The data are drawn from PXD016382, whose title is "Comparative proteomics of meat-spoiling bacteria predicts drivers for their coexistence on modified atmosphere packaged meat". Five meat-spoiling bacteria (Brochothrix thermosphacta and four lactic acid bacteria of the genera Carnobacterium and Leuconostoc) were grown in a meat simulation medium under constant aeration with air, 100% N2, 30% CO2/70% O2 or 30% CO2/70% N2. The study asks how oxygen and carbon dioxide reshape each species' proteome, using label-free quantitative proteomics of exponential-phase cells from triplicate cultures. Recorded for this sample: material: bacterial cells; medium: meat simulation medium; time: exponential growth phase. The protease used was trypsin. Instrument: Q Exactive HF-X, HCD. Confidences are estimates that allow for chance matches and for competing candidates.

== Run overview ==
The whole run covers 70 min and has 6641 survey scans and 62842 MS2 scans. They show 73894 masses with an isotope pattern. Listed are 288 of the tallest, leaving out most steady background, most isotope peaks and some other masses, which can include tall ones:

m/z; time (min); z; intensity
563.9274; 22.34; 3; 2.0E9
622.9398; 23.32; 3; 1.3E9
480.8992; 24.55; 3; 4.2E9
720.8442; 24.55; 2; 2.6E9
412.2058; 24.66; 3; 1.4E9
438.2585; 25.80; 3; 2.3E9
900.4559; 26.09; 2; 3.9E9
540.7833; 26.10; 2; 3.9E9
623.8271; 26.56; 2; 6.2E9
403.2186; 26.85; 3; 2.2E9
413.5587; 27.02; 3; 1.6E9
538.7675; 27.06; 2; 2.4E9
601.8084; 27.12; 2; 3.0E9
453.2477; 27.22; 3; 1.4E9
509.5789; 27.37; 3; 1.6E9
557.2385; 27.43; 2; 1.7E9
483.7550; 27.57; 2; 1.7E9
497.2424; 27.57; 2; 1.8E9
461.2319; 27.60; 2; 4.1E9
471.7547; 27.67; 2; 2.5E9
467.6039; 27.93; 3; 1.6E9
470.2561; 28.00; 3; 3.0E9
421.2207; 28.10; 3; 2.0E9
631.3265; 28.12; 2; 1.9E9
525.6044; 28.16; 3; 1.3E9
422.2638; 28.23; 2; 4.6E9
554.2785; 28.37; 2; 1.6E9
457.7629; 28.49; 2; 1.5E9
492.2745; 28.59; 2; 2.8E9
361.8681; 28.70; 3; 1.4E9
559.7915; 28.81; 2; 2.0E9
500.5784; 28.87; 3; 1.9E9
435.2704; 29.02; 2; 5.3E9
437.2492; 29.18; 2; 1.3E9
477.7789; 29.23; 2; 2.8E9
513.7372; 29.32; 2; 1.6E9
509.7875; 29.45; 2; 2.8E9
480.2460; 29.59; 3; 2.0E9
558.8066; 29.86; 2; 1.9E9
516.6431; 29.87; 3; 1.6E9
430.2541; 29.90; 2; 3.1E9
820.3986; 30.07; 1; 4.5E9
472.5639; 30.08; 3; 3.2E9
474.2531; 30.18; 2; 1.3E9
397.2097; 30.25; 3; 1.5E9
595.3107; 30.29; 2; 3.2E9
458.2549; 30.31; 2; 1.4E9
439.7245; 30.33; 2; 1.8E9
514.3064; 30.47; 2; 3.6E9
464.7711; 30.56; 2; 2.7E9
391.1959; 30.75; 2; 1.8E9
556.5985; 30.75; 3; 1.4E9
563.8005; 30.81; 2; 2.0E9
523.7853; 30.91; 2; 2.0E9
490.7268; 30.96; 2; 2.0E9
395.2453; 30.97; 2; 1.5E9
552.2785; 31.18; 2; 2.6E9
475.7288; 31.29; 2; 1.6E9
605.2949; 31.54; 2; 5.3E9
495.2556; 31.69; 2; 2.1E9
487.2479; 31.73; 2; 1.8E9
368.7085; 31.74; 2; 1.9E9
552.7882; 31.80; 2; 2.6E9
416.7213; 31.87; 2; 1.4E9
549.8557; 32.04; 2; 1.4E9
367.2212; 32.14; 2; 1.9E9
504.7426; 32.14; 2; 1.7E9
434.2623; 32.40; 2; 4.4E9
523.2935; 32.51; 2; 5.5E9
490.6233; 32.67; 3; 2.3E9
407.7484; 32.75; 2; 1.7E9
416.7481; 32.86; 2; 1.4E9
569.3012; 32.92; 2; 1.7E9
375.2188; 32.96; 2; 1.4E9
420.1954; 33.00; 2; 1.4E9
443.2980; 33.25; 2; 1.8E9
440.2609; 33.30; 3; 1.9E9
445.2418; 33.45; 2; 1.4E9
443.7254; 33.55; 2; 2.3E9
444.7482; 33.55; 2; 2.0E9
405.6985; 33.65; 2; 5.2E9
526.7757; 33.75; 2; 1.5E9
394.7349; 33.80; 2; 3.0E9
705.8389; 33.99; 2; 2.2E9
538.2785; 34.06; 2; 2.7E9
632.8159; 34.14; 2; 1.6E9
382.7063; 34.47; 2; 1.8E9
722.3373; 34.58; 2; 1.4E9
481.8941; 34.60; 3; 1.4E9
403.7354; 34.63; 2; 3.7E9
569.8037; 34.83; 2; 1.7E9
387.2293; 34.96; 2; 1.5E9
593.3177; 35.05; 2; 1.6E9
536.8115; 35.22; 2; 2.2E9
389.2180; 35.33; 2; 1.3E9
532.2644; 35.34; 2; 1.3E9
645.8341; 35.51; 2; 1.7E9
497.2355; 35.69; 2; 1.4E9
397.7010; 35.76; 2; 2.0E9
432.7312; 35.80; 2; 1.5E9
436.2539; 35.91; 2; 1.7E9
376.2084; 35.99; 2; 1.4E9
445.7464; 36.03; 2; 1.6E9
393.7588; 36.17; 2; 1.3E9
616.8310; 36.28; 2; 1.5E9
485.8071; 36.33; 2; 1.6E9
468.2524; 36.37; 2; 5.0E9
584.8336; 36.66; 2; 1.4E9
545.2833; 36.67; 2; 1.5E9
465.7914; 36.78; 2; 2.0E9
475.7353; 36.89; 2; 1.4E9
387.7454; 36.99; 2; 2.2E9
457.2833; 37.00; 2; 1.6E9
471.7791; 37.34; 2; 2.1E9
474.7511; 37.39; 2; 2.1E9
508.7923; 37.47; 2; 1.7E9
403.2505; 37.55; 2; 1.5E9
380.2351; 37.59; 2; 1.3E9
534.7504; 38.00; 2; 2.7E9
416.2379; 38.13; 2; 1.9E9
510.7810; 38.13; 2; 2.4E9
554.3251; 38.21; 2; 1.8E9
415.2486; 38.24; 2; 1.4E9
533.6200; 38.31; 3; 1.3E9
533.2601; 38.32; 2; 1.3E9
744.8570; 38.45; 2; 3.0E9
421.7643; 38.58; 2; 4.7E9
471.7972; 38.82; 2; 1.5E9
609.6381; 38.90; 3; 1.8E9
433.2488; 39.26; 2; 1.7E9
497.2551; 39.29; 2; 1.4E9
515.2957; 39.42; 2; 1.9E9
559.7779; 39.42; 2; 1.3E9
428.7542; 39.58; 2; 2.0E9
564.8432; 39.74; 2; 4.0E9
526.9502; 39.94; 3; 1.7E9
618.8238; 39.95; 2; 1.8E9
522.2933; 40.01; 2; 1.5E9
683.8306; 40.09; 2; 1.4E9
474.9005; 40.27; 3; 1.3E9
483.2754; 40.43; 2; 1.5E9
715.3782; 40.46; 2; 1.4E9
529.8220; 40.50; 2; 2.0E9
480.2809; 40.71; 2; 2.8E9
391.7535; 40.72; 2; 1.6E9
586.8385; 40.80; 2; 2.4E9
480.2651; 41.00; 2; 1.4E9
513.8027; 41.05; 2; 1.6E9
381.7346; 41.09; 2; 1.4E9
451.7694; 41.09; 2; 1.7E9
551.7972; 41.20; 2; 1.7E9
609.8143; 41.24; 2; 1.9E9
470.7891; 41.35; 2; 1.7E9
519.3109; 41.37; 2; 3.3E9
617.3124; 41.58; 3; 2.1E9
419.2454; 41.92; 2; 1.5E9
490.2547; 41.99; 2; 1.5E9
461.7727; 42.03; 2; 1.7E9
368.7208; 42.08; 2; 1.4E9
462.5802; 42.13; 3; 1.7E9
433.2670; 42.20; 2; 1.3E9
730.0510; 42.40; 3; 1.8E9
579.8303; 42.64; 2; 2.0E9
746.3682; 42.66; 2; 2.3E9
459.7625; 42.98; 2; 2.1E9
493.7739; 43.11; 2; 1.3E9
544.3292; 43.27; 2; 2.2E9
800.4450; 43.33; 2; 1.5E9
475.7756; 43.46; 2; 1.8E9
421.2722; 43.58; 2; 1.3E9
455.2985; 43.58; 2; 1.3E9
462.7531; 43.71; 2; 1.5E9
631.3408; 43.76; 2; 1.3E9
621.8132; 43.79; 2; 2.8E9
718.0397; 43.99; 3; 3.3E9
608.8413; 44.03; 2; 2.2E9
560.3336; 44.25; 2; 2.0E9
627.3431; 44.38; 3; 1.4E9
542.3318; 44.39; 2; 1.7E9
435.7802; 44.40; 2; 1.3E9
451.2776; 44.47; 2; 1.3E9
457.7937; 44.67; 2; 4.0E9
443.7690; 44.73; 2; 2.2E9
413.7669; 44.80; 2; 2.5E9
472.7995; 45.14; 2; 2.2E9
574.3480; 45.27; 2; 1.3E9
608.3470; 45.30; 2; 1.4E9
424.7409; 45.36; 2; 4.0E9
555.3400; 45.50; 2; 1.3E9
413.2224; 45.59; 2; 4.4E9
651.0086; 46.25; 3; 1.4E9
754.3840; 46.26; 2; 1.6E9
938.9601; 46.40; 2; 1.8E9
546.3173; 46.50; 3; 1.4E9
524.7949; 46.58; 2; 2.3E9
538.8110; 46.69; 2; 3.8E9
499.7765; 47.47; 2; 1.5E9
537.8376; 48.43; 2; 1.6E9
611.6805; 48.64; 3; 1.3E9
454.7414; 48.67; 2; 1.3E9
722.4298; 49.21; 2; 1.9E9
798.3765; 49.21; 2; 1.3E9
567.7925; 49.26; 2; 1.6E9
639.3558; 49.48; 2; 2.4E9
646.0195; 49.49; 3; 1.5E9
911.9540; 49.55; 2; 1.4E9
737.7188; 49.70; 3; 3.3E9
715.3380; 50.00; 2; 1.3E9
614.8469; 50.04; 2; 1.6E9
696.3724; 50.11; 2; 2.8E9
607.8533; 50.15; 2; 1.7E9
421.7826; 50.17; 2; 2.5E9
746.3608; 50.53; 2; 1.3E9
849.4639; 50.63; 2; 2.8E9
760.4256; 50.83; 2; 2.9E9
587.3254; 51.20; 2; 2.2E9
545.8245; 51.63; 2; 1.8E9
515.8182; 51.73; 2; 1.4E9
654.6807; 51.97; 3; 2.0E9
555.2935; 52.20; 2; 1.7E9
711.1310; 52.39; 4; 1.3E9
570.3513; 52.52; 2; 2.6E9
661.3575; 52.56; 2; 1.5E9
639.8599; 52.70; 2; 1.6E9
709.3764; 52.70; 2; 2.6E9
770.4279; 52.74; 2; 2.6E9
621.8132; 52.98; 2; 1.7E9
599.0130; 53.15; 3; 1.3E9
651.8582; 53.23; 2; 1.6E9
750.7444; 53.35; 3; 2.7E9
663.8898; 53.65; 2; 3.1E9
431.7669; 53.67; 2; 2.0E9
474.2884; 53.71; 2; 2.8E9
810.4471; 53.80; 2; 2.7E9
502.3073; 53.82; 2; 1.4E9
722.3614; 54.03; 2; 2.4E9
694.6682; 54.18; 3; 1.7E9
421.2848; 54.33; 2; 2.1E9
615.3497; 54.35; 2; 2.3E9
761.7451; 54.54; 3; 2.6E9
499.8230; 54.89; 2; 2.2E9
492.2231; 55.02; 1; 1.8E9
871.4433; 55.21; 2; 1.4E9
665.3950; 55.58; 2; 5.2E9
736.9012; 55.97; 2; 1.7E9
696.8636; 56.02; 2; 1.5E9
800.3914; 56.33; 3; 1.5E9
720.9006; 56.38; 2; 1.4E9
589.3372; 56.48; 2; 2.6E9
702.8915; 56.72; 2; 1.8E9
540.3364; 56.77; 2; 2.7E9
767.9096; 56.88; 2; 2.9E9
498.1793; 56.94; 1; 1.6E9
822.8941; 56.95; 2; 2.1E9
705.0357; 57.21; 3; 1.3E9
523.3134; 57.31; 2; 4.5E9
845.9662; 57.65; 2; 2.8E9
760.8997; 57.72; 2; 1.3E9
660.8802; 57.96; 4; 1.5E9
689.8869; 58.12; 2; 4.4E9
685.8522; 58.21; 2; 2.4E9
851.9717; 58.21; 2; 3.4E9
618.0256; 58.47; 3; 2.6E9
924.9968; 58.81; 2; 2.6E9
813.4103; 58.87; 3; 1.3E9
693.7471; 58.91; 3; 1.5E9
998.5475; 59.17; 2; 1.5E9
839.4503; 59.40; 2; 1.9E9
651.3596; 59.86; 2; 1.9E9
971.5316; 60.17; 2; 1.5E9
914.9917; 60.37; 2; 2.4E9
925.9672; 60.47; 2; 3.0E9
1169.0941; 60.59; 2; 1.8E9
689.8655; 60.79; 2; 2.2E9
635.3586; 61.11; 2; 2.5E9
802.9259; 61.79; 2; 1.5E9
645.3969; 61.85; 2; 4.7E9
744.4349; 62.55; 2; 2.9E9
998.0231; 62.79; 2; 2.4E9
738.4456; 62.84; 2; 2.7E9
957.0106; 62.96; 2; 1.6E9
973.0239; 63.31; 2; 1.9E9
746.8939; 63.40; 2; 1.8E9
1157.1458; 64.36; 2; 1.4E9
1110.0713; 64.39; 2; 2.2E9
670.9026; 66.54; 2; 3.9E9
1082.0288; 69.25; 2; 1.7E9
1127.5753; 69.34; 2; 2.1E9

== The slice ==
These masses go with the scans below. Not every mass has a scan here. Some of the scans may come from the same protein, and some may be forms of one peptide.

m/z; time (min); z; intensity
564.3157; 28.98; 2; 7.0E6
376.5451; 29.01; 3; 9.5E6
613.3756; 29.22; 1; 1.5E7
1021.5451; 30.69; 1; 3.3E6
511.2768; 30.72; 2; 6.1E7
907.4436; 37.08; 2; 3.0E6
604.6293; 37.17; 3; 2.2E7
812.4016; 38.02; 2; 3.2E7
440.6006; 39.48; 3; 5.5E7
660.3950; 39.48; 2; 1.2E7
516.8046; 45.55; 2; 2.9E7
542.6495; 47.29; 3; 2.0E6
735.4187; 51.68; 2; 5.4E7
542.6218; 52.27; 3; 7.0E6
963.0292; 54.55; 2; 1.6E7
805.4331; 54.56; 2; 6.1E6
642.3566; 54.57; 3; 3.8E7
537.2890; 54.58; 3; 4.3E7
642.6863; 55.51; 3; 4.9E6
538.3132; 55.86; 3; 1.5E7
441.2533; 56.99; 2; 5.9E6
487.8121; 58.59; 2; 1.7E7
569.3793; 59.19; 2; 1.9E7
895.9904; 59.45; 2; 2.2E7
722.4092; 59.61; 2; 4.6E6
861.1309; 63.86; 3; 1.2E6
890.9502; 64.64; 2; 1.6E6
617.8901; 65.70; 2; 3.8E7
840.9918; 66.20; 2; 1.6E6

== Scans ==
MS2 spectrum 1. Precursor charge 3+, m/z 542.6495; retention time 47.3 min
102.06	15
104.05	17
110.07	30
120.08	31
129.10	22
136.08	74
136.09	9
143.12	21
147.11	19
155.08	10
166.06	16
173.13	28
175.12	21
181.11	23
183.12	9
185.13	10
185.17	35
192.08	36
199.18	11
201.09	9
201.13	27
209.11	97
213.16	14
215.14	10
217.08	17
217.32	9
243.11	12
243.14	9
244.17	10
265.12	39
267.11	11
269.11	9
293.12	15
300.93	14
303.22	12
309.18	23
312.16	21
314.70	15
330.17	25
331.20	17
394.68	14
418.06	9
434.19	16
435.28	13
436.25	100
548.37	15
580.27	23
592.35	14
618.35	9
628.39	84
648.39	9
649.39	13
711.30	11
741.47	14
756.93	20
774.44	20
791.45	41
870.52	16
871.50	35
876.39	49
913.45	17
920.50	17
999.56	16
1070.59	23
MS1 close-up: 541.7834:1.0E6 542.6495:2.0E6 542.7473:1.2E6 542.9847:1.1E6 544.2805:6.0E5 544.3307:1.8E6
Best candidate: ISEILAEEIPVEKR 0.99
From: Glycerol-3-phosphate dehydrogenase [NAD(P)+] (gpsA, A0AAW9K1S8)
Annotation: 102.06 is imm(E), 173.13 is a2, 175.12 is y1, 183.12 is b2-H2O, 201.13 is b2, 303.22 is y2, 312.16 is b3-H2O, 314.70 is y5++, 330.17 is b3, 592.35 is y10++, 628.39 is y5, 741.47 is y6, 756.93 is y13++, 870.52 is y7, 999.56 is y8, 1070.59 is y9

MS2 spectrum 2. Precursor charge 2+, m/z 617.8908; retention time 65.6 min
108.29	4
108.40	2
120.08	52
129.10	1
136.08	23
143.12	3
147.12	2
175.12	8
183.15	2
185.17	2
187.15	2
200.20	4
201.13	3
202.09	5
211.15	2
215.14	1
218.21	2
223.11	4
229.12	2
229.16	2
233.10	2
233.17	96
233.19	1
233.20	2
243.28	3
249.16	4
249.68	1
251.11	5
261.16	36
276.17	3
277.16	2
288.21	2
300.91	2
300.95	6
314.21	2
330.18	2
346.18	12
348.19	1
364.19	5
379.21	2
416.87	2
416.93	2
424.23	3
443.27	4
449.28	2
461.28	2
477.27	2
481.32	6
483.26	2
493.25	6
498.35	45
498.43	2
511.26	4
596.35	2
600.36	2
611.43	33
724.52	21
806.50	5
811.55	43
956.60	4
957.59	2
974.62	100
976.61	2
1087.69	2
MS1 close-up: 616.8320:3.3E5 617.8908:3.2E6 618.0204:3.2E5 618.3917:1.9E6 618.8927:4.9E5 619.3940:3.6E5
Best candidate: FIYSLLPILR 0.99
From: ABC transporter permease (RAK27_17095, A0AAW9JXR7)
Annotation: 120.08 is imm(F), 136.08 is imm(Y), 175.12 is y1, 183.15 is internal LP-CO, 201.13 is internal SL, 211.15 is internal LP, 223.11 is internal YS-CO, 233.10 is internal YS-H2O, 233.17 is a2, 249.16 is internal IY-CO, 251.11 is internal YS, 261.16 is b2, 277.16 is internal IY, 288.21 is y2, 314.21 is internal SLL, 346.18 is internal IYS-H2O, 364.19 is internal IYS, 424.23 is b3, 481.32 is y4-NH3, 483.26 is a4, 493.25 is b4-H2O, 498.35 is y4, 511.26 is b4, 611.43 is y5, 724.52 is y6, 811.55 is y7, 956.60 is y8-H2O, 957.59 is y8-NH3, 974.62 is y8, 1087.69 is y9

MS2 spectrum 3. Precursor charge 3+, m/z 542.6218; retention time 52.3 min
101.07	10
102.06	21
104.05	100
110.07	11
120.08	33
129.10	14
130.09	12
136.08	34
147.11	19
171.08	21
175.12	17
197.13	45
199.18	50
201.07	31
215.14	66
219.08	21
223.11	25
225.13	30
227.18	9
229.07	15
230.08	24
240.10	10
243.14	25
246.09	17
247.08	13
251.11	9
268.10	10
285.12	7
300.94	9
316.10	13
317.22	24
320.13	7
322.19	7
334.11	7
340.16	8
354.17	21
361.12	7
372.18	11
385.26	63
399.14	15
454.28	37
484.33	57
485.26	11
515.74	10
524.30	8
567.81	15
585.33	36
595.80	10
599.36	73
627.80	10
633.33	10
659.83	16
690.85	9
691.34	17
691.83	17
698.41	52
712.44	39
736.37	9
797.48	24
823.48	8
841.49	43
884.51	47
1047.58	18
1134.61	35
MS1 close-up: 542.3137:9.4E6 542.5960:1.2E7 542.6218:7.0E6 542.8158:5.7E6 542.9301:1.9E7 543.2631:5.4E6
Best candidate: LIQQLFM[+15.9949]NHYFR 0.90
From: Glycerol-3-phosphate dehydrogenase [NAD(P)+] (gpsA, A0AAW9K1S8)
Annotation: 101.07 is imm(Q), 104.05 is imm(M), 110.07 is imm(H), 120.08 is imm(F), 136.08 is imm(Y), 175.12 is y1, 199.18 is a2, 227.18 is b2, 322.19 is y2, 485.26 is y3, 515.74 is y7++, 627.80 is y9-NH3++, 691.83 is y10-NH3++, 736.37 is y5
Another precursor seems to contribute: ELEIDVPLR (2+, m/z 542.31): 243.14 is b2, 372.18 is b3, 385.26 is y3, 484.33 is y4, 599.36 is y5, 712.44 is y6, 841.49 is y7

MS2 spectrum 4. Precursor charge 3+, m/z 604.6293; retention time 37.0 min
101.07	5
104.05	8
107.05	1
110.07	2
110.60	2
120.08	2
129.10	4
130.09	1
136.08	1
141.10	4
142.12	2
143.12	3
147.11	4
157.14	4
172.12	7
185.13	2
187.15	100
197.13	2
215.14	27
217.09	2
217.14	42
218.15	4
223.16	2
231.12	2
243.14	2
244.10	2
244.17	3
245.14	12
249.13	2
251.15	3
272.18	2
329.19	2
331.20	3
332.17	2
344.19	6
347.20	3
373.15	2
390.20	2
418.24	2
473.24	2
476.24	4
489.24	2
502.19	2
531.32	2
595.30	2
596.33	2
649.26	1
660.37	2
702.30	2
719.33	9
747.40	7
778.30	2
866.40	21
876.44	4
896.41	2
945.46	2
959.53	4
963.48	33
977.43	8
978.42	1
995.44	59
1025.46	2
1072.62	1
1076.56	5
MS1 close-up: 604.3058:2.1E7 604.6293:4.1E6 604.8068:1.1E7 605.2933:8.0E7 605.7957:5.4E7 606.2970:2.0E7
Best candidate: LWGNHANQMQEINEK 0.60
From: Glycerol-3-phosphate dehydrogenase [NAD(P)+] (gpsA, A0AAW9K1S8), if the peptide is right
Annotation: 104.05 is imm(M), 110.07 is imm(H), 130.09 is y1-NH3, 147.11 is y1, 243.14 is y4-H2O++, 272.18 is a2, 390.20 is y3, 719.33 is y12-H2O++

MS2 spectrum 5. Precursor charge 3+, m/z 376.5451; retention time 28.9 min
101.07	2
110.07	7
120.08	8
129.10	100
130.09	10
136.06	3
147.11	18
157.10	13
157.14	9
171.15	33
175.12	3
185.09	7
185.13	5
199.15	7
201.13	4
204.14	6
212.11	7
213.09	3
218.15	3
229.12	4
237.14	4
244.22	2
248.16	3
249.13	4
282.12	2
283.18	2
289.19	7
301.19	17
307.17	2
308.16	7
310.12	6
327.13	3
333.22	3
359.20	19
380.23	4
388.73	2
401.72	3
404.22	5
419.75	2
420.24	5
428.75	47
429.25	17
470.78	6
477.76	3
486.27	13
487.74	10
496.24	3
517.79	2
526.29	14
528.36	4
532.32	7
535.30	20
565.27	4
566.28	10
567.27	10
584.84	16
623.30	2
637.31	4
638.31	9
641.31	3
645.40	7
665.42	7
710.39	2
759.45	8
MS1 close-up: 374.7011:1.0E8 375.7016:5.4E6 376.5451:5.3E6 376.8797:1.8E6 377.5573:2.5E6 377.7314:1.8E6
Best candidate: GVDPNLKDAAK 0.99
From: ABC transporter permease (RAK27_17095, A0AAW9JXR7)
Annotation: 129.10 is a2, 130.09 is y1-NH3, 147.11 is y1, 157.10 is b2, 185.09 is internal DP-CO, 201.13 is y2-NH3, 212.11 is internal PN, 213.09 is internal DP, 218.15 is y2, 289.19 is y3, 327.13 is internal DPN, 380.23 is y7++, 404.22 is y4, 419.75 is y8-H2O++, 420.24 is y8-NH3++, 428.75 is y8++, 477.76 is y9-NH3++, 486.27 is y9++, 532.32 is y5, 645.40 is y6, 759.45 is y7

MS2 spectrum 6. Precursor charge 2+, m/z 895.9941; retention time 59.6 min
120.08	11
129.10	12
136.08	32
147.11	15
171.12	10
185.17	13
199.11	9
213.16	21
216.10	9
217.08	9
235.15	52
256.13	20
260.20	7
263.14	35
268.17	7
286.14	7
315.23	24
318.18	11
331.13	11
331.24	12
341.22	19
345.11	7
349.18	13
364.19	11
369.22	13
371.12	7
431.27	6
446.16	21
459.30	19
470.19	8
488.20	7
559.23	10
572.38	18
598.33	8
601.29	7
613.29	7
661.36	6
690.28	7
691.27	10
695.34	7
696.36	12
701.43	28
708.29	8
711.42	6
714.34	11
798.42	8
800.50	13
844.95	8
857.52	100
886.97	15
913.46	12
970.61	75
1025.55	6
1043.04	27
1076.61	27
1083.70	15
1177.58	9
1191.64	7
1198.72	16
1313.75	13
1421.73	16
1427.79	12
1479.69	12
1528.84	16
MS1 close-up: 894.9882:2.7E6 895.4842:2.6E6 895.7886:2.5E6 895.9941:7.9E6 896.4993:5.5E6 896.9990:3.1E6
Best candidate: VYTNDDIIGVELGAALK 0.99
From: Glycerol-3-phosphate dehydrogenase [NAD(P)+] (gpsA, A0AAW9K1S8)
Annotation: 129.10 is y1-H2O, 136.08 is imm(Y), 147.11 is y1, 171.12 is internal IG, 216.10 is internal TN, 235.15 is a2, 260.20 is y2, 263.14 is b2, 286.14 is internal GVE, 331.13 is internal TND, 331.24 is y3, 345.11 is internal NDD, 364.19 is b3, 446.16 is internal TNDD, 459.30 is y5, 572.38 is y6, 690.28 is b6-H2O, 691.27 is b6-NH3, 701.43 is y7, 708.29 is b6, 800.50 is y8, 857.52 is y9, 970.61 is y10, 1083.70 is y11, 1198.72 is y12, 1313.75 is y13, 1427.79 is y14, 1528.84 is y15

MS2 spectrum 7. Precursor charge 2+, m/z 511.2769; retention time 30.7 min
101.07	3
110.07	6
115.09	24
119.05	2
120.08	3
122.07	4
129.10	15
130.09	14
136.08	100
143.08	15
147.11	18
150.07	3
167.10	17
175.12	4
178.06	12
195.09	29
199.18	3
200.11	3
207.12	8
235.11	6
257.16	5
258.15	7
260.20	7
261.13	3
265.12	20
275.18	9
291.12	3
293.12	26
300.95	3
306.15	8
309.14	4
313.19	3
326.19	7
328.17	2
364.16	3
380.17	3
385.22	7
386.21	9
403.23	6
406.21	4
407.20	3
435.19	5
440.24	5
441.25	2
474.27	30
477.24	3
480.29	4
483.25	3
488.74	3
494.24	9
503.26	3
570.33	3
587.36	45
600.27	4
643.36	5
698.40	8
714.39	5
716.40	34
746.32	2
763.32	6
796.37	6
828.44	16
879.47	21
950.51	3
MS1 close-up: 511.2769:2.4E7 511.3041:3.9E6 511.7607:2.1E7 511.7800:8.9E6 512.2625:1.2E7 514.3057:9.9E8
Best candidate: AAYELAQQK 0.99
From: Glycerol-3-phosphate dehydrogenase [NAD(P)+] (gpsA, A0AAW9K1S8)
Annotation: 101.07 is imm(Q), 115.09 is a2, 129.10 is y1-H2O, 130.09 is y1-NH3, 136.08 is imm(Y), 143.08 is b2, 147.11 is y1, 200.11 is internal AQ, 207.12 is internal AY-CO, 235.11 is internal AY, 257.16 is y2-H2O, 258.15 is y2-NH3, 265.12 is internal YE-CO, 275.18 is y2, 293.12 is internal YE, 306.15 is b3, 313.19 is internal LAQ, 328.17 is internal AQQ, 364.16 is internal AYE, 385.22 is y3-H2O, 386.21 is y3-NH3, 403.23 is y3, 407.20 is a4, 435.19 is b4, 440.24 is y7++, 441.25 is internal LAQQ, 474.27 is y4, 477.24 is internal AYEL, 570.33 is y5-NH3, 587.36 is y5, 698.40 is y6-H2O, 716.40 is y6, 879.47 is y7, 950.51 is y8

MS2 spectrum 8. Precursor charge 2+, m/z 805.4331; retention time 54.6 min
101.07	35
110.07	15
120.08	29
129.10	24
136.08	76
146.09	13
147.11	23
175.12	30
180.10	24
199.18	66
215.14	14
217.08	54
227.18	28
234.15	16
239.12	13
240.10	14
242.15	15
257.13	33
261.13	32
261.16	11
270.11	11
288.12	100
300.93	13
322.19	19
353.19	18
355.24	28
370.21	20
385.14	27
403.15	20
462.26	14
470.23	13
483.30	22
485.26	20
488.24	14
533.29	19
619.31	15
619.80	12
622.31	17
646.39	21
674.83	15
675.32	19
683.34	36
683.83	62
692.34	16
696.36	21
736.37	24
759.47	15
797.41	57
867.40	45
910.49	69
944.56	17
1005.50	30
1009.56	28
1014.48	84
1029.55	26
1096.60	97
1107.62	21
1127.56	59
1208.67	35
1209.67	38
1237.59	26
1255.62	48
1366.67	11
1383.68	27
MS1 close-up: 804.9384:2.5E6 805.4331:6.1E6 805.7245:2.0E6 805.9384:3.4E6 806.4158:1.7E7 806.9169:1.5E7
Against scan 3, this peptide measures about 15.99 Da lighter. Recurring here: scan 3's b2, y1, y2, y3 and y5.
Best candidate: LIQQLFMNHYFR 0.99
From: Glycerol-3-phosphate dehydrogenase [NAD(P)+] (gpsA, A0AAW9K1S8)
Annotation: 101.07 is imm(Q), 110.07 is imm(H), 120.08 is imm(F), 136.08 is imm(Y), 175.12 is y1, 199.18 is a2, 227.18 is b2, 322.19 is y2, 355.24 is b3, 370.21 is internal IQQ, 483.30 is b4, 485.26 is y3, 619.80 is y9-NH3++, 622.31 is y4, 683.83 is y10-NH3++, 692.34 is y10++, 736.37 is y5, 867.40 is y6, 1014.48 is y7, 1127.56 is y8, 1255.62 is y9, 1366.67 is y10-NH3, 1383.68 is y10
Another precursor seems to contribute: TDAITYNAIALDISK (2+, m/z 804.94): 147.11 is y1, 217.08 is b2, 234.15 is y2, 288.12 is b3, 462.26 is y4, 646.39 is y6, 759.47 is y7, 944.56 is y9, 1107.62 is y10, 1208.67 is y11

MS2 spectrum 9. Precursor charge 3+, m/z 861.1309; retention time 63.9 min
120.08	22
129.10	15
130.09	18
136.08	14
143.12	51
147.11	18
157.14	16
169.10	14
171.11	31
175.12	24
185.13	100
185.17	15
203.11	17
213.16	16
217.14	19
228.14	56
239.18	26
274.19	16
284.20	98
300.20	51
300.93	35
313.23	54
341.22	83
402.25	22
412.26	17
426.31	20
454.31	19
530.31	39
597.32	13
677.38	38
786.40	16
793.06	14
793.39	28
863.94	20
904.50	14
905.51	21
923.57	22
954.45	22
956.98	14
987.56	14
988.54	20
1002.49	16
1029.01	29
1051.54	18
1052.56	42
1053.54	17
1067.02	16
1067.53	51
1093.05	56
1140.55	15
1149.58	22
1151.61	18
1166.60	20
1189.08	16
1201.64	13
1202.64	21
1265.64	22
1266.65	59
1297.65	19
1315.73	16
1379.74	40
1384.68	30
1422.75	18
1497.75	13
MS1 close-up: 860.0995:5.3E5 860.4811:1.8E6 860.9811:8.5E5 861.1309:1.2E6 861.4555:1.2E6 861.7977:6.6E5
Best candidate: IAVLGAGSWGTALSMVLNENGHEVR 0.90
From: Glycerol-3-phosphate dehydrogenase [NAD(P)+] (gpsA, A0AAW9K1S8)
Annotation: 157.14 is a2, 175.12 is y1, 185.13 is b2, 274.19 is y2, 284.20 is b3, 341.22 is internal AVLG, 426.31 is a5, 454.31 is b5, 597.32 is y5, 863.94 is y16++, 954.45 is y8, 956.98 is y17++, 1029.01 is y19++, 1067.53 is y9, 1093.05 is y21++, 1149.58 is y22++, 1166.60 is y10, 1297.65 is y11, 1384.68 is y12

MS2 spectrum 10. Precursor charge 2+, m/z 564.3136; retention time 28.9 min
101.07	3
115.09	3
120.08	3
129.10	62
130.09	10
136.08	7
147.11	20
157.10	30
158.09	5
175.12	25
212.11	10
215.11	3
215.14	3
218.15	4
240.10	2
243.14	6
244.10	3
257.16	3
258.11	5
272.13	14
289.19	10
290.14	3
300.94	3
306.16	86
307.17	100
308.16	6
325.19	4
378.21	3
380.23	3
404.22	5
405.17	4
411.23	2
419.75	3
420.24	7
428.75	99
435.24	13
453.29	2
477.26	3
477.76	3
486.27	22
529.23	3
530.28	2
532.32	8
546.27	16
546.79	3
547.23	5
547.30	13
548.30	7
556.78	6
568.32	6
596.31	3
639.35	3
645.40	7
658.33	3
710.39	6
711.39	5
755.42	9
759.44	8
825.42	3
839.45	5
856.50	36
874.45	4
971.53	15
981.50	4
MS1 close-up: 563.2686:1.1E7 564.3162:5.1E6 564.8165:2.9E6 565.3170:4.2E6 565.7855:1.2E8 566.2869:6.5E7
The same neutral mass as scan 5, at another charge and at about the same time. Recurring here: that scan's y3, y4, y5, y6, y7, y7++, y8++ and y9++.
Best candidate: GVDPNLKDAAK 0.99
From: ABC transporter permease (RAK27_17095, A0AAW9JXR7)
Annotation: 129.10 is a2, 130.09 is y1-NH3, 147.11 is y1, 157.10 is b2, 212.11 is internal PN, 215.11 is internal VD, 218.15 is y2, 258.11 is internal DAA, 272.13 is b3, 289.19 is y3, 325.19 is internal PNL, 380.23 is y7++, 404.22 is y4, 419.75 is y8-H2O++, 420.24 is y8-NH3++, 428.75 is y8++, 453.29 is internal PNLK, 477.26 is y9-H2O++, 477.76 is y9-NH3++, 486.27 is y9++, 532.32 is y5, 568.32 is a6, 596.31 is b6, 639.35 is internal PNLKDA, 645.40 is y6, 759.44 is y7, 839.45 is b8, 856.50 is y8, 971.53 is y9, 981.50 is b10

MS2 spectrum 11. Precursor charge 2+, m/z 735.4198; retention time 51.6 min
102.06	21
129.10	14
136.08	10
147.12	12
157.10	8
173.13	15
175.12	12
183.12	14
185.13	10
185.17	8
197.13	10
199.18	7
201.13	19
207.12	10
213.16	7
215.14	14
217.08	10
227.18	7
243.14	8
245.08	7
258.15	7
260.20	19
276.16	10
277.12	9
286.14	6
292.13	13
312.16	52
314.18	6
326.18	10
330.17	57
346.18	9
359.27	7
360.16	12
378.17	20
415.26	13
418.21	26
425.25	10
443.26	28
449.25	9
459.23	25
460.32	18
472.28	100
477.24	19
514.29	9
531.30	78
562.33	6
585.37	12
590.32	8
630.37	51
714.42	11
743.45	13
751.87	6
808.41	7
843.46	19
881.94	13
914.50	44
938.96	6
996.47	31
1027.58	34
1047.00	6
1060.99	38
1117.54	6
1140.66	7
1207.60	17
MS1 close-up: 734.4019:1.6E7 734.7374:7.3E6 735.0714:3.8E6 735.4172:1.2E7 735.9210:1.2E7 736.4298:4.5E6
Compared with scan 1, the neutral mass is about 156.10 Da lighter. Recurring here: scan 1's b2 and b3. Shifted by that mass: that scan's y2 to 147.12 (y1 here), y5 to 472.28 (y4 here), y6 to 585.37 (y5 here), y7 to 714.42 (y6 here), y8 to 843.46 (y7 here).
Best candidate: ISEILAEEIPVEK 0.99
From: Glycerol-3-phosphate dehydrogenase [NAD(P)+] (gpsA, A0AAW9K1S8)
Annotation: 102.06 is imm(E), 129.10 is y1-H2O, 147.12 is y1, 173.13 is a2, 183.12 is b2-H2O, 201.13 is b2, 258.15 is y2-H2O, 276.16 is y2, 312.16 is b3-H2O, 314.18 is internal LAE, 326.18 is internal PVE, 330.17 is b3, 415.26 is a4, 425.25 is b4-H2O, 443.26 is b4, 472.28 is y4, 514.29 is y9++, 585.37 is y5, 714.42 is y6, 843.46 is y7, 914.50 is y8, 1027.58 is y9, 1140.66 is y10

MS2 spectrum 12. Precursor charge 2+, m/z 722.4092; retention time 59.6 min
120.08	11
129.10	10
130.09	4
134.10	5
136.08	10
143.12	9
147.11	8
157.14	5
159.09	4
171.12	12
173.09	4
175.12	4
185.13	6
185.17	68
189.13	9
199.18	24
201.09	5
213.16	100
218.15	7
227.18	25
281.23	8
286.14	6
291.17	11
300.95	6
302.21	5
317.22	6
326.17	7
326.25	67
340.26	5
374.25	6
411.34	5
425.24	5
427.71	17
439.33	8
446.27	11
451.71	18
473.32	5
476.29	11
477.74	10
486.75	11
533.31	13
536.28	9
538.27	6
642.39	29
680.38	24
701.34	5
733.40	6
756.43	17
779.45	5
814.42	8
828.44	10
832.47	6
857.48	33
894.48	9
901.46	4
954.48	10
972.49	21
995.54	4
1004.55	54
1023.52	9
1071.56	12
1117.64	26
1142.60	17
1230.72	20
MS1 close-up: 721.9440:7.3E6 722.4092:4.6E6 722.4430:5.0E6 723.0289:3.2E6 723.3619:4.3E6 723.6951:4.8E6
Best candidate: TGEHIYISAVALGL 0.90
From: ABC transporter permease (RAK27_17095, A0AAW9JXR7)
Annotation: 136.08 is imm(Y), 171.12 is y2-H2O, 189.13 is y2, 302.21 is y3, 477.74 is b9-H2O++, 486.75 is b9++, 536.28 is b10++, 538.27 is b5, 701.34 is b6, 814.42 is b7, 954.48 is b9-H2O, 972.49 is b9, 1071.56 is b10, 1142.60 is b11

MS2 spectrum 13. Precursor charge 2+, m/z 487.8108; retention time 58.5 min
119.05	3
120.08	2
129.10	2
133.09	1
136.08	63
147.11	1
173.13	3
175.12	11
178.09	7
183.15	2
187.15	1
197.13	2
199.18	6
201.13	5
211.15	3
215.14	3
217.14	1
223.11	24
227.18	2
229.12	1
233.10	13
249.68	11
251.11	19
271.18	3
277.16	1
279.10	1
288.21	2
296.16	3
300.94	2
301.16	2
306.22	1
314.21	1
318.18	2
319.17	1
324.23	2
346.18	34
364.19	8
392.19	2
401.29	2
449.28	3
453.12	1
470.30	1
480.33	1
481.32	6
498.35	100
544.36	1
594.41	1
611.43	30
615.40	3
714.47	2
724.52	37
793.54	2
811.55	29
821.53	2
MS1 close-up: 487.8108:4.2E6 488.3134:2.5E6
Compared with scan 2, this peptide measures about 260.16 Da lighter. The peaks in common include that scan's y1, y2, y4, y5, y6 and y7. Moved by the same mass: that scan's b4 to 251.11 (b2 here).
Best candidate: YSLLPILR 0.99
From: ABC transporter permease (RAK27_17095, A0AAW9JXR7)
Annotation: 136.08 is imm(Y), 173.13 is internal SL-CO, 175.12 is y1, 183.15 is internal LP-CO, 199.18 is internal LL-CO, 201.13 is internal SL, 211.15 is internal LP, 223.11 is a2, 227.18 is internal LL, 233.10 is b2-H2O, 249.68 is y4++, 251.11 is b2, 271.18 is y2-NH3, 288.21 is y2, 306.22 is y5++, 314.21 is internal SLL, 324.23 is internal LLP, 346.18 is b3-H2O, 364.19 is b3, 401.29 is y3, 480.33 is y4-H2O, 481.32 is y4-NH3, 498.35 is y4, 594.41 is y5-NH3, 611.43 is y5, 724.52 is y6, 793.54 is y7-H2O, 811.55 is y7

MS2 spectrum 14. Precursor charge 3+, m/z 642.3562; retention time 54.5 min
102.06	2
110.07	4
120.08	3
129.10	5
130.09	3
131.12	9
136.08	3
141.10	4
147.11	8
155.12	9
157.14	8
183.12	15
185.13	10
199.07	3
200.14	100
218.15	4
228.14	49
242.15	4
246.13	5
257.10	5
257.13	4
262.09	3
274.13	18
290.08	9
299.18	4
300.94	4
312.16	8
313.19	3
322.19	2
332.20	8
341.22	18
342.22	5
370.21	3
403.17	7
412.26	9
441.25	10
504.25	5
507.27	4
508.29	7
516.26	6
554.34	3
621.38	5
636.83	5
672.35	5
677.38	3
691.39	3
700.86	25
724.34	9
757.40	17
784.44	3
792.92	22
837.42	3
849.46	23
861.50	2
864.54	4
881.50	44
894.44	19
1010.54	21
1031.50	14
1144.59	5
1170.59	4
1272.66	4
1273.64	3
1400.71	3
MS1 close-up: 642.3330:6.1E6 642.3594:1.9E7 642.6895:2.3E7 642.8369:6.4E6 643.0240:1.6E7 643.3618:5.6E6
Best candidate: NIIALGAGALHGLGYGDNAK 0.99
From: Glycerol-3-phosphate dehydrogenase [NAD(P)+] (gpsA, A0AAW9K1S8)
Annotation: 110.07 is imm(H), 129.10 is y1-H2O, 130.09 is y1-NH3, 136.08 is imm(Y), 147.11 is y1, 157.14 is internal IA-CO, 185.13 is internal IA, 200.14 is a2, 218.15 is y2, 228.14 is b2, 242.15 is internal ALG, 257.13 is internal GAGA, 299.18 is internal LGAG, 322.19 is internal ALH, 332.20 is y3, 341.22 is b3, 412.26 is b4, 504.25 is y5, 516.26 is y10++, 636.83 is y13++, 672.35 is y14++, 700.86 is y15++, 724.34 is y7, 757.40 is y16++, 792.92 is y17++, 837.42 is y8, 849.46 is y18++, 894.44 is y9, 1031.50 is y10, 1144.59 is y11, 1272.66 is y13, 1400.71 is y15

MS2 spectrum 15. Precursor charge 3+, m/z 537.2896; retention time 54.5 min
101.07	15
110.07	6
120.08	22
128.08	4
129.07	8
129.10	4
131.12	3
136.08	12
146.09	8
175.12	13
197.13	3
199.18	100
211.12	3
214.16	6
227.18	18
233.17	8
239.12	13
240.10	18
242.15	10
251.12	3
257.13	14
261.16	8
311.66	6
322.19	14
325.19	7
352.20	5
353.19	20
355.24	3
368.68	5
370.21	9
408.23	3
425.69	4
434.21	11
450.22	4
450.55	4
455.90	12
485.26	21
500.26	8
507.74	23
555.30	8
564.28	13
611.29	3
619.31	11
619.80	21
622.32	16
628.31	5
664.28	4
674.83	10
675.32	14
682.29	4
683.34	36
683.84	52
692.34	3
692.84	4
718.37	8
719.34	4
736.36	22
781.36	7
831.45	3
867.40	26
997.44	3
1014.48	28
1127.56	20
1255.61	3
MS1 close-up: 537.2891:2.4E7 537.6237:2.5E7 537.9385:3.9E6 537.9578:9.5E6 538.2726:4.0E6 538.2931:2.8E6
Same neutral mass as scan 8, in a different charge state and at about the same time. Shared peaks include scan 8's y3, y4, y5, y6, y7, y8, y9 and y10++.
Best candidate: LIQQLFMNHYFR 0.99
From: Glycerol-3-phosphate dehydrogenase [NAD(P)+] (gpsA, A0AAW9K1S8)
Annotation: 101.07 is imm(Q), 110.07 is imm(H), 120.08 is imm(F), 136.08 is imm(Y), 175.12 is y1, 199.18 is a2, 214.16 is internal IQ-CO, 227.18 is b2, 242.15 is internal IQ, 257.13 is internal QQ, 311.66 is y4++, 322.19 is y2, 355.24 is b3, 368.68 is y5++, 370.21 is internal IQQ, 425.69 is y6-NH3++, 434.21 is y6++, 485.26 is y3, 507.74 is y7++, 564.28 is y8++, 619.80 is y9-NH3++, 622.32 is y4, 628.31 is y9++, 683.84 is y10-NH3++, 692.34 is y10++, 692.84 is y10++ isotope, 718.37 is b11++, 736.36 is y5, 867.40 is y6, 997.44 is y7-NH3, 1014.48 is y7, 1127.56 is y8, 1255.61 is y9

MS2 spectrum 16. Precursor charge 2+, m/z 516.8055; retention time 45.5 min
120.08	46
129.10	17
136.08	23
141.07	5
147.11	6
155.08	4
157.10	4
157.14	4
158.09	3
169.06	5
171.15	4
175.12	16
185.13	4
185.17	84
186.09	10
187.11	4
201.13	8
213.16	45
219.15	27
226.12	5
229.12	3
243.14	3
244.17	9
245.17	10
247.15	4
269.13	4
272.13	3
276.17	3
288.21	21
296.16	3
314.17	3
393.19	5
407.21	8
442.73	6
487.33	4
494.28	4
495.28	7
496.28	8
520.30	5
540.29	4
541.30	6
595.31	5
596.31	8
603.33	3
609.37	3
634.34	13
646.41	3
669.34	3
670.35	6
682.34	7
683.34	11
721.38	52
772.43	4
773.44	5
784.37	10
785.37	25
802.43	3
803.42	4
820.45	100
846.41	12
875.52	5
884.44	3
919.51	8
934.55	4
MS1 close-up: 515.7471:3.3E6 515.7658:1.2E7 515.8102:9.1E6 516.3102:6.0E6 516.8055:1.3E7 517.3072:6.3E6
Best candidate: LVVSNLMTR 0.99
From: Glycerol-3-phosphate dehydrogenase [NAD(P)+] (gpsA, A0AAW9K1S8)
Annotation: 158.09 is y1-NH3, 175.12 is y1, 185.17 is a2, 187.11 is internal VS, 213.16 is b2, 276.17 is y2, 407.21 is y3, 496.28 is b5-NH3, 520.30 is y4, 609.37 is b6-NH3, 634.34 is y5, 721.38 is y6, 802.43 is y7-H2O, 803.42 is y7-NH3, 820.45 is y7, 919.51 is y8

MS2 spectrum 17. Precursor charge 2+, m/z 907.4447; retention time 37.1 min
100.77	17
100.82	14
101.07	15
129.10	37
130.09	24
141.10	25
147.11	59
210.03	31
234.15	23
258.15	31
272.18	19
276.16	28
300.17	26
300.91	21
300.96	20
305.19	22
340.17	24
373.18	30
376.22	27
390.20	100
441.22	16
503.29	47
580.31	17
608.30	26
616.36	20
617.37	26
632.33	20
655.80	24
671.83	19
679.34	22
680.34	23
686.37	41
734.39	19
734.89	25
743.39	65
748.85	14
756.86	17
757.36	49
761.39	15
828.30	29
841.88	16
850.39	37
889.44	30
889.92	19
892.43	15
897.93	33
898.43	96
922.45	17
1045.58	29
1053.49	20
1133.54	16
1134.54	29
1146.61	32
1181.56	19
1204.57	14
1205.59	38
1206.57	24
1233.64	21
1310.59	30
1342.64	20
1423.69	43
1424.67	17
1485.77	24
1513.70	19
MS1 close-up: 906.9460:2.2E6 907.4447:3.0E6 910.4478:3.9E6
Best candidate: LWGNHANQMQ[+0.9840]EINEK picked at isotope +1 0.60; or LWGNHAN[+0.9840]QMQEINEK picked at isotope +1 0.15; or LWGNHANQ[+0.9840]MQEINEK picked at isotope +1 0.10; or LWGNHANQMQEINEK picked at isotope +2 0.10
From: Glycerol-3-phosphate dehydrogenase [NAD(P)+] (gpsA, A0AAW9K1S8)
Annotation (top candidate): 101.07 is imm(Q), 129.10 is y1-H2O, 130.09 is y1-NH3, 147.11 is y1, 258.15 is y2-H2O, 272.18 is a2, 276.16 is y2, 300.17 is b2, 373.18 is y3-NH3, 390.20 is y3, 503.29 is y4, 580.31 is a5, 608.30 is b5, 632.33 is y5, 655.80 is b11++, 679.34 is b6, 757.36 is y13++, 841.88 is y14-NH3++, 850.39 is y14++, 892.43 is y7, 897.93 is p-H2O++, 898.43 is p-NH3++, 1134.54 is y9, 1310.59 is b11, 1342.64 is y11, 1513.70 is y13

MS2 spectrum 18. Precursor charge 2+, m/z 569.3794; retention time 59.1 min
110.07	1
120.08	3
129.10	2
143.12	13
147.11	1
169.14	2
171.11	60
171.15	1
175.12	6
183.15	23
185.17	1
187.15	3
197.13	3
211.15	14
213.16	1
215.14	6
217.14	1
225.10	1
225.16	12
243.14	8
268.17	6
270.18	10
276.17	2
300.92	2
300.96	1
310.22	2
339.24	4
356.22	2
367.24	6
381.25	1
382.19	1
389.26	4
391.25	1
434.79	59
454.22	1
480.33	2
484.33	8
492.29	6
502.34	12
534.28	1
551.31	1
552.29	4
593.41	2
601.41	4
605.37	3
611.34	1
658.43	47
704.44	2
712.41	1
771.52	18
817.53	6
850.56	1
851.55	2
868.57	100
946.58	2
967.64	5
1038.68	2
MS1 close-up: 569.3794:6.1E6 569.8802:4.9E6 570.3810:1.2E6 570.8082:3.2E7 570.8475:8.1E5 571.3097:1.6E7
Best candidate: VAVPLGVLLTR 0.99
From: ABC transporter permease (RAK27_17095, A0AAW9JXR7)
Annotation: 143.12 is a2, 169.14 is internal VP-CO, 171.11 is b2, 175.12 is y1, 183.15 is internal PL-CO, 185.17 is internal VL-CO, 187.15 is internal LT-CO, 197.13 is internal VP, 211.15 is internal PL, 213.16 is internal VL, 215.14 is internal LT, 268.17 is internal AVP, 270.18 is b3, 276.17 is y2, 310.22 is internal VPL, 339.24 is a4, 367.24 is b4, 381.25 is internal AVPL, 389.26 is y3, 434.79 is y8++, 480.33 is b5, 484.33 is y9++, 502.34 is y4, 593.41 is internal PLGVLL, 601.41 is y5, 658.43 is y6, 771.52 is y7, 850.56 is y8-H2O, 851.55 is y8-NH3, 868.57 is y8, 967.64 is y9, 1038.68 is y10

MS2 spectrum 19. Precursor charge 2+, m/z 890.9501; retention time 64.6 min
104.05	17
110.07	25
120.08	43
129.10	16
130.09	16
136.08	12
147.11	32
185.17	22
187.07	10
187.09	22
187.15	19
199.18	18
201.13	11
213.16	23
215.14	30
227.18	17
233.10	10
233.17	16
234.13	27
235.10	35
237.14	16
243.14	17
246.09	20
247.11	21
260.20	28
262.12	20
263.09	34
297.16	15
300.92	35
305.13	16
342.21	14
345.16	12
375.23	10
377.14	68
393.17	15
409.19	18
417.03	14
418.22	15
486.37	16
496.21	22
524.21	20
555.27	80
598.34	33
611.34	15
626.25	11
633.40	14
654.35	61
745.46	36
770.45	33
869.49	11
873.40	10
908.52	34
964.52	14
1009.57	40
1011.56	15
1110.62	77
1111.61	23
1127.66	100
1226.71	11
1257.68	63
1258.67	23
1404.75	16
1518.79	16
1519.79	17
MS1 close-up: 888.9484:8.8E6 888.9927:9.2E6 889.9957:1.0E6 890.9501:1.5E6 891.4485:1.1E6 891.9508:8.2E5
Best candidate: MMNFFTTYGSDLLLK 0.99
From: ABC transporter permease (RAK27_17095, A0AAW9JXR7)
Annotation: 104.05 is imm(M), 120.08 is imm(F), 129.10 is y1-H2O, 130.09 is y1-NH3, 136.08 is imm(Y), 147.11 is y1, 235.10 is a2, 260.20 is y2, 263.09 is b2, 342.21 is internal DLL, 377.14 is b3, 393.17 is internal MNF, 409.19 is internal NFF, 486.37 is y4, 496.21 is a4, 524.21 is b4, 745.46 is y7, 908.52 is y8, 1009.57 is y9, 1110.62 is y10, 1257.68 is y11, 1404.75 is y12, 1518.79 is y13, 1519.79 is y13 isotope

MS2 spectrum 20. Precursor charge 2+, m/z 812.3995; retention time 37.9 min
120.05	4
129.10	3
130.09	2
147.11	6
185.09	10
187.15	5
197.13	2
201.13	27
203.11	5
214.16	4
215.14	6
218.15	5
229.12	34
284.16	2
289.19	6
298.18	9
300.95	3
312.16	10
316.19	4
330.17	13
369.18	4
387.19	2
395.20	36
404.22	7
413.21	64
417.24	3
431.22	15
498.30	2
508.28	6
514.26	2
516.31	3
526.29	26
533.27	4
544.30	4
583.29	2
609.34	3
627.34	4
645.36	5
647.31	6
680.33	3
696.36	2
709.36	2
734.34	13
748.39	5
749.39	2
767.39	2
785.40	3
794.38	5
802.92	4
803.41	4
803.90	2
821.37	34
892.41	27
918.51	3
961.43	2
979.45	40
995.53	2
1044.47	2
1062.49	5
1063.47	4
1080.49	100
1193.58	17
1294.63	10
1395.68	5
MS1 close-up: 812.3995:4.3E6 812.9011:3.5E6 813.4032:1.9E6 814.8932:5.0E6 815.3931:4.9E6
Best candidate: DITTITSASSNEDAAK 0.99
From: Glycerol-3-phosphate dehydrogenase [NAD(P)+] (gpsA, A0AAW9K1S8)
Annotation: 129.10 is y1-H2O, 130.09 is y1-NH3, 147.11 is y1, 185.09 is internal TT-H2O, 187.15 is internal IT-CO, 197.13 is internal IT-H2O, 201.13 is a2, 203.11 is internal TT, 215.14 is internal IT, 218.15 is y2, 229.12 is b2, 289.19 is y3, 298.18 is internal ITT-H2O, 312.16 is b3-H2O, 316.19 is internal ITT, 330.17 is b3, 387.19 is y4-NH3, 404.22 is y4, 413.21 is b4-H2O, 431.22 is b4, 516.31 is a5, 526.29 is b5-H2O, 533.27 is y5, 544.30 is b5, 627.34 is b6-H2O, 645.36 is b6, 647.31 is y6, 734.34 is y7, 821.37 is y8, 892.41 is y9, 961.43 is y10-H2O, 979.45 is y10, 1062.49 is y11-H2O, 1063.47 is y11-NH3, 1080.49 is y11, 1193.58 is y12, 1294.63 is y13, 1395.68 is y14

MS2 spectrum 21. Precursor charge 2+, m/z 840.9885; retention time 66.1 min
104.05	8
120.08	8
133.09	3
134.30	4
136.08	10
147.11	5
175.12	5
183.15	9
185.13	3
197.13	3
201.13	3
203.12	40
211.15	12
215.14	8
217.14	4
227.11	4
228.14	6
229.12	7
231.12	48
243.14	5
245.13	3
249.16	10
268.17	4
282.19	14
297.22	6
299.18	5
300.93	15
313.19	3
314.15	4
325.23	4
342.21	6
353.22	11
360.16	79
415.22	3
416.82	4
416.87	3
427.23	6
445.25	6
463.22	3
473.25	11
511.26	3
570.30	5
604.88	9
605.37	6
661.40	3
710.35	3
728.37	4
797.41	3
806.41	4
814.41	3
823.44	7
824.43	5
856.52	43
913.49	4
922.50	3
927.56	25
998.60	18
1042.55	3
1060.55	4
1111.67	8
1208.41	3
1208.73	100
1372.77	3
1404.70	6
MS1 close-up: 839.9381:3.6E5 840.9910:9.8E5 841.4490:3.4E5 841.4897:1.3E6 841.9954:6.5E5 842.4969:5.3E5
Best candidate: MVELPLAAPVIMAGIR 0.99
From: ABC transporter permease (RAK27_17095, A0AAW9JXR7)
Annotation: 104.05 is imm(M), 175.12 is y1, 183.15 is internal LP-CO, 185.13 is internal LA, 197.13 is internal PV, 201.13 is internal VE-CO, 203.12 is a2, 211.15 is internal LP, 215.14 is internal EL-CO, 217.14 is internal IM-CO, 229.12 is internal VE, 231.12 is b2, 243.14 is internal EL, 245.13 is internal IM, 268.17 is internal APV, 282.19 is internal PLA, 342.21 is internal VEL, 353.22 is internal PLAA, 360.16 is b3, 445.25 is a4, 473.25 is b4, 570.30 is b5, 604.88 is y12++, 856.52 is y8, 922.50 is b9, 927.56 is y9, 998.60 is y10, 1111.67 is y11, 1208.73 is y12

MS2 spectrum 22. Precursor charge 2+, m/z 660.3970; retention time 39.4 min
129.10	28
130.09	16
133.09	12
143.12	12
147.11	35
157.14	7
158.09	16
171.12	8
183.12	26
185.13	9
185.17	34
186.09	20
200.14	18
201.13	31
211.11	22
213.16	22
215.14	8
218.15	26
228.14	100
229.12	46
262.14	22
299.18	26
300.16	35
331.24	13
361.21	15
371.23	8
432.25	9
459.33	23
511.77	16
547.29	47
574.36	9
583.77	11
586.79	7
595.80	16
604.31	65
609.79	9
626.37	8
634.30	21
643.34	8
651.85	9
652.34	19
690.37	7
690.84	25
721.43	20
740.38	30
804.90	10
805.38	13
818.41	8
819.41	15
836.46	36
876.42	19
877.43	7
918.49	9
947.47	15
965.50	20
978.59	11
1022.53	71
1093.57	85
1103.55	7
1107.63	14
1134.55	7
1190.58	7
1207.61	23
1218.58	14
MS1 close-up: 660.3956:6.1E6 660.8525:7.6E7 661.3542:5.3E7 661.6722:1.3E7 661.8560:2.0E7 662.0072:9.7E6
Best candidate: VLEGPVVIAHASK 0.90
From: Glycerol-3-phosphate dehydrogenase [NAD(P)+] (gpsA, A0AAW9K1S8)
Annotation: 129.10 is y1-H2O, 130.09 is y1-NH3, 147.11 is y1, 185.17 is a2, 213.16 is b2, 626.37 is y6, 978.59 is y10, 1107.63 is y11
Another precursor seems to contribute: INAGEDFDKLAK (2+, m/z 660.85): 218.15 is y2, 228.14 is b2, 299.18 is b3, 331.24 is y3, 459.33 is y4, 574.36 is y5, 721.43 is y6, 836.46 is y7, 1022.53 is y9, 1093.57 is y10, 1103.55 is b10, 1207.61 is y11

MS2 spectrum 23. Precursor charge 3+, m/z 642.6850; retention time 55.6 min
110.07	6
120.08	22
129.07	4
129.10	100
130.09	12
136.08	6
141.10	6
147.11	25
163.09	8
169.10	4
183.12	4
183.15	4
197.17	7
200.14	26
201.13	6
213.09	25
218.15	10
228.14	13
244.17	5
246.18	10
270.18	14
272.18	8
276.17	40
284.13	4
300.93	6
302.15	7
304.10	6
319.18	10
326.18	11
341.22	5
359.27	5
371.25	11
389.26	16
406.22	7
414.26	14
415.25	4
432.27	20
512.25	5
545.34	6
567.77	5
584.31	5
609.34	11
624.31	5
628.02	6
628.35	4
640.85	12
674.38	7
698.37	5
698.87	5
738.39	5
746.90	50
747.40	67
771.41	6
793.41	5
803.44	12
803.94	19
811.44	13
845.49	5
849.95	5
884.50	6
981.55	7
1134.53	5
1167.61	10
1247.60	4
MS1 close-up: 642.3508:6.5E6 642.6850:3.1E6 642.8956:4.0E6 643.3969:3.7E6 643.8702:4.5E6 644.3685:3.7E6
Relative to scan 14, the neutral mass is about 0.99 Da heavier. Recurring here: that scan's b2, b3, y1 and y2. Moved by the same mass, divided by the ion's charge: scan 14's y17++ to 793.41, y18++ to 849.95.
Best candidate: NIIALGAGALHGLGYGDN[+0.9840]AK 0.50
From: Glycerol-3-phosphate dehydrogenase [NAD(P)+] (gpsA, A0AAW9K1S8), if the peptide is right
Annotation: 110.07 is imm(H), 129.10 is y1-H2O, 130.09 is y1-NH3, 136.08 is imm(Y), 147.11 is y1, 200.14 is a2, 201.13 is y2-NH3, 218.15 is y2, 228.14 is b2, 341.22 is b3, 793.41 is y17++, 849.95 is y18++

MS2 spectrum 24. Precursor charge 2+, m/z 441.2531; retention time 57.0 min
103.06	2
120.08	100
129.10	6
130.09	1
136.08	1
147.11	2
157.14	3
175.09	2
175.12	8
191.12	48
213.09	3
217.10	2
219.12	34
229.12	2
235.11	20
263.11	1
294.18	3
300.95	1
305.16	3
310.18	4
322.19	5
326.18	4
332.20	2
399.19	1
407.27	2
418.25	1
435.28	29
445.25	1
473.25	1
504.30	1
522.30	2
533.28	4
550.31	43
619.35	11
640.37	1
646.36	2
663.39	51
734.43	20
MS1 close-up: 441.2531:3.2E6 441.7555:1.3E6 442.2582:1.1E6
Best candidate: unknown

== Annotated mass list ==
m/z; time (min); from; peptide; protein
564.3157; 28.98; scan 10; GVDPNLKDAAK; ABC transporter permease (A0AAW9JXR7)
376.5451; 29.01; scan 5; GVDPNLKDAAK; ABC transporter permease (A0AAW9JXR7)
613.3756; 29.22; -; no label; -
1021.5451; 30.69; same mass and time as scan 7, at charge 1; AAYELAQQK; gpsA
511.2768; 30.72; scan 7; AAYELAQQK; gpsA
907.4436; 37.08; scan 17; LWGNHANQMQ[+0.9840]EINEK picked at isotope +1 (uncertain); gpsA
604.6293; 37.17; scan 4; LWGNHANQMQEINEK (uncertain); gpsA, if the peptide is right
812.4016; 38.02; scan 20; DITTITSASSNEDAAK; gpsA
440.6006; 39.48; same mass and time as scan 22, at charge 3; VLEGPVVIAHASK; gpsA
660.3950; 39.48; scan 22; VLEGPVVIAHASK; gpsA
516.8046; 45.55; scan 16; LVVSNLMTR; gpsA
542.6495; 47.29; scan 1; ISEILAEEIPVEKR; gpsA
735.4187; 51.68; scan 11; ISEILAEEIPVEK; gpsA
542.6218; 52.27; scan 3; LIQQLFM[+15.9949]NHYFR; gpsA
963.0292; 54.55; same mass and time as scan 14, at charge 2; NIIALGAGALHGLGYGDNAK; gpsA
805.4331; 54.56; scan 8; LIQQLFMNHYFR; gpsA
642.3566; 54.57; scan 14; NIIALGAGALHGLGYGDNAK; gpsA
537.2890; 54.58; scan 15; LIQQLFMNHYFR; gpsA
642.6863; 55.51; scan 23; NIIALGAGALHGLGYGDN[+0.9840]AK (uncertain); gpsA, if the peptide is right
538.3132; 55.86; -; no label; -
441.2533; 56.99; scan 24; no label; -
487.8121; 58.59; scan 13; YSLLPILR; ABC transporter permease (A0AAW9JXR7)
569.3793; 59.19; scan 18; VAVPLGVLLTR; ABC transporter permease (A0AAW9JXR7)
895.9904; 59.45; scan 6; VYTNDDIIGVELGAALK; gpsA
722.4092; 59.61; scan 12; TGEHIYISAVALGL; ABC transporter permease (A0AAW9JXR7)
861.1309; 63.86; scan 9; IAVLGAGSWGTALSMVLNENGHEVR; gpsA
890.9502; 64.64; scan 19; MMNFFTTYGSDLLLK; ABC transporter permease (A0AAW9JXR7)
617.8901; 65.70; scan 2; FIYSLLPILR; ABC transporter permease (A0AAW9JXR7)
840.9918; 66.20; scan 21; MVELPLAAPVIMAGIR; ABC transporter permease (A0AAW9JXR7)

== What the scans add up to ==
- Scans 1, 3, 6, 7, 8, 9, 11, 14, 15, 16, 17, 20 and 22: 11 peptides of Glycerol-3-phosphate dehydrogenase [NAD(P)+] (gpsA, A0AAW9K1S8). These scans cover residues 5-44, 95-107, 117-130, 149-213, 290-298 and 320-328 of its 334 residues. Scans 4 and 23 may belong here too.
- Scans 2, 5, 10, 12, 13, 18, 19 and 21: 7 peptides of ABC transporter permease (RAK27_17095, A0AAW9JXR7). These scans cover residues 1-29, 33-43, 86-95, 103-113 and 125-140 of its 211 residues.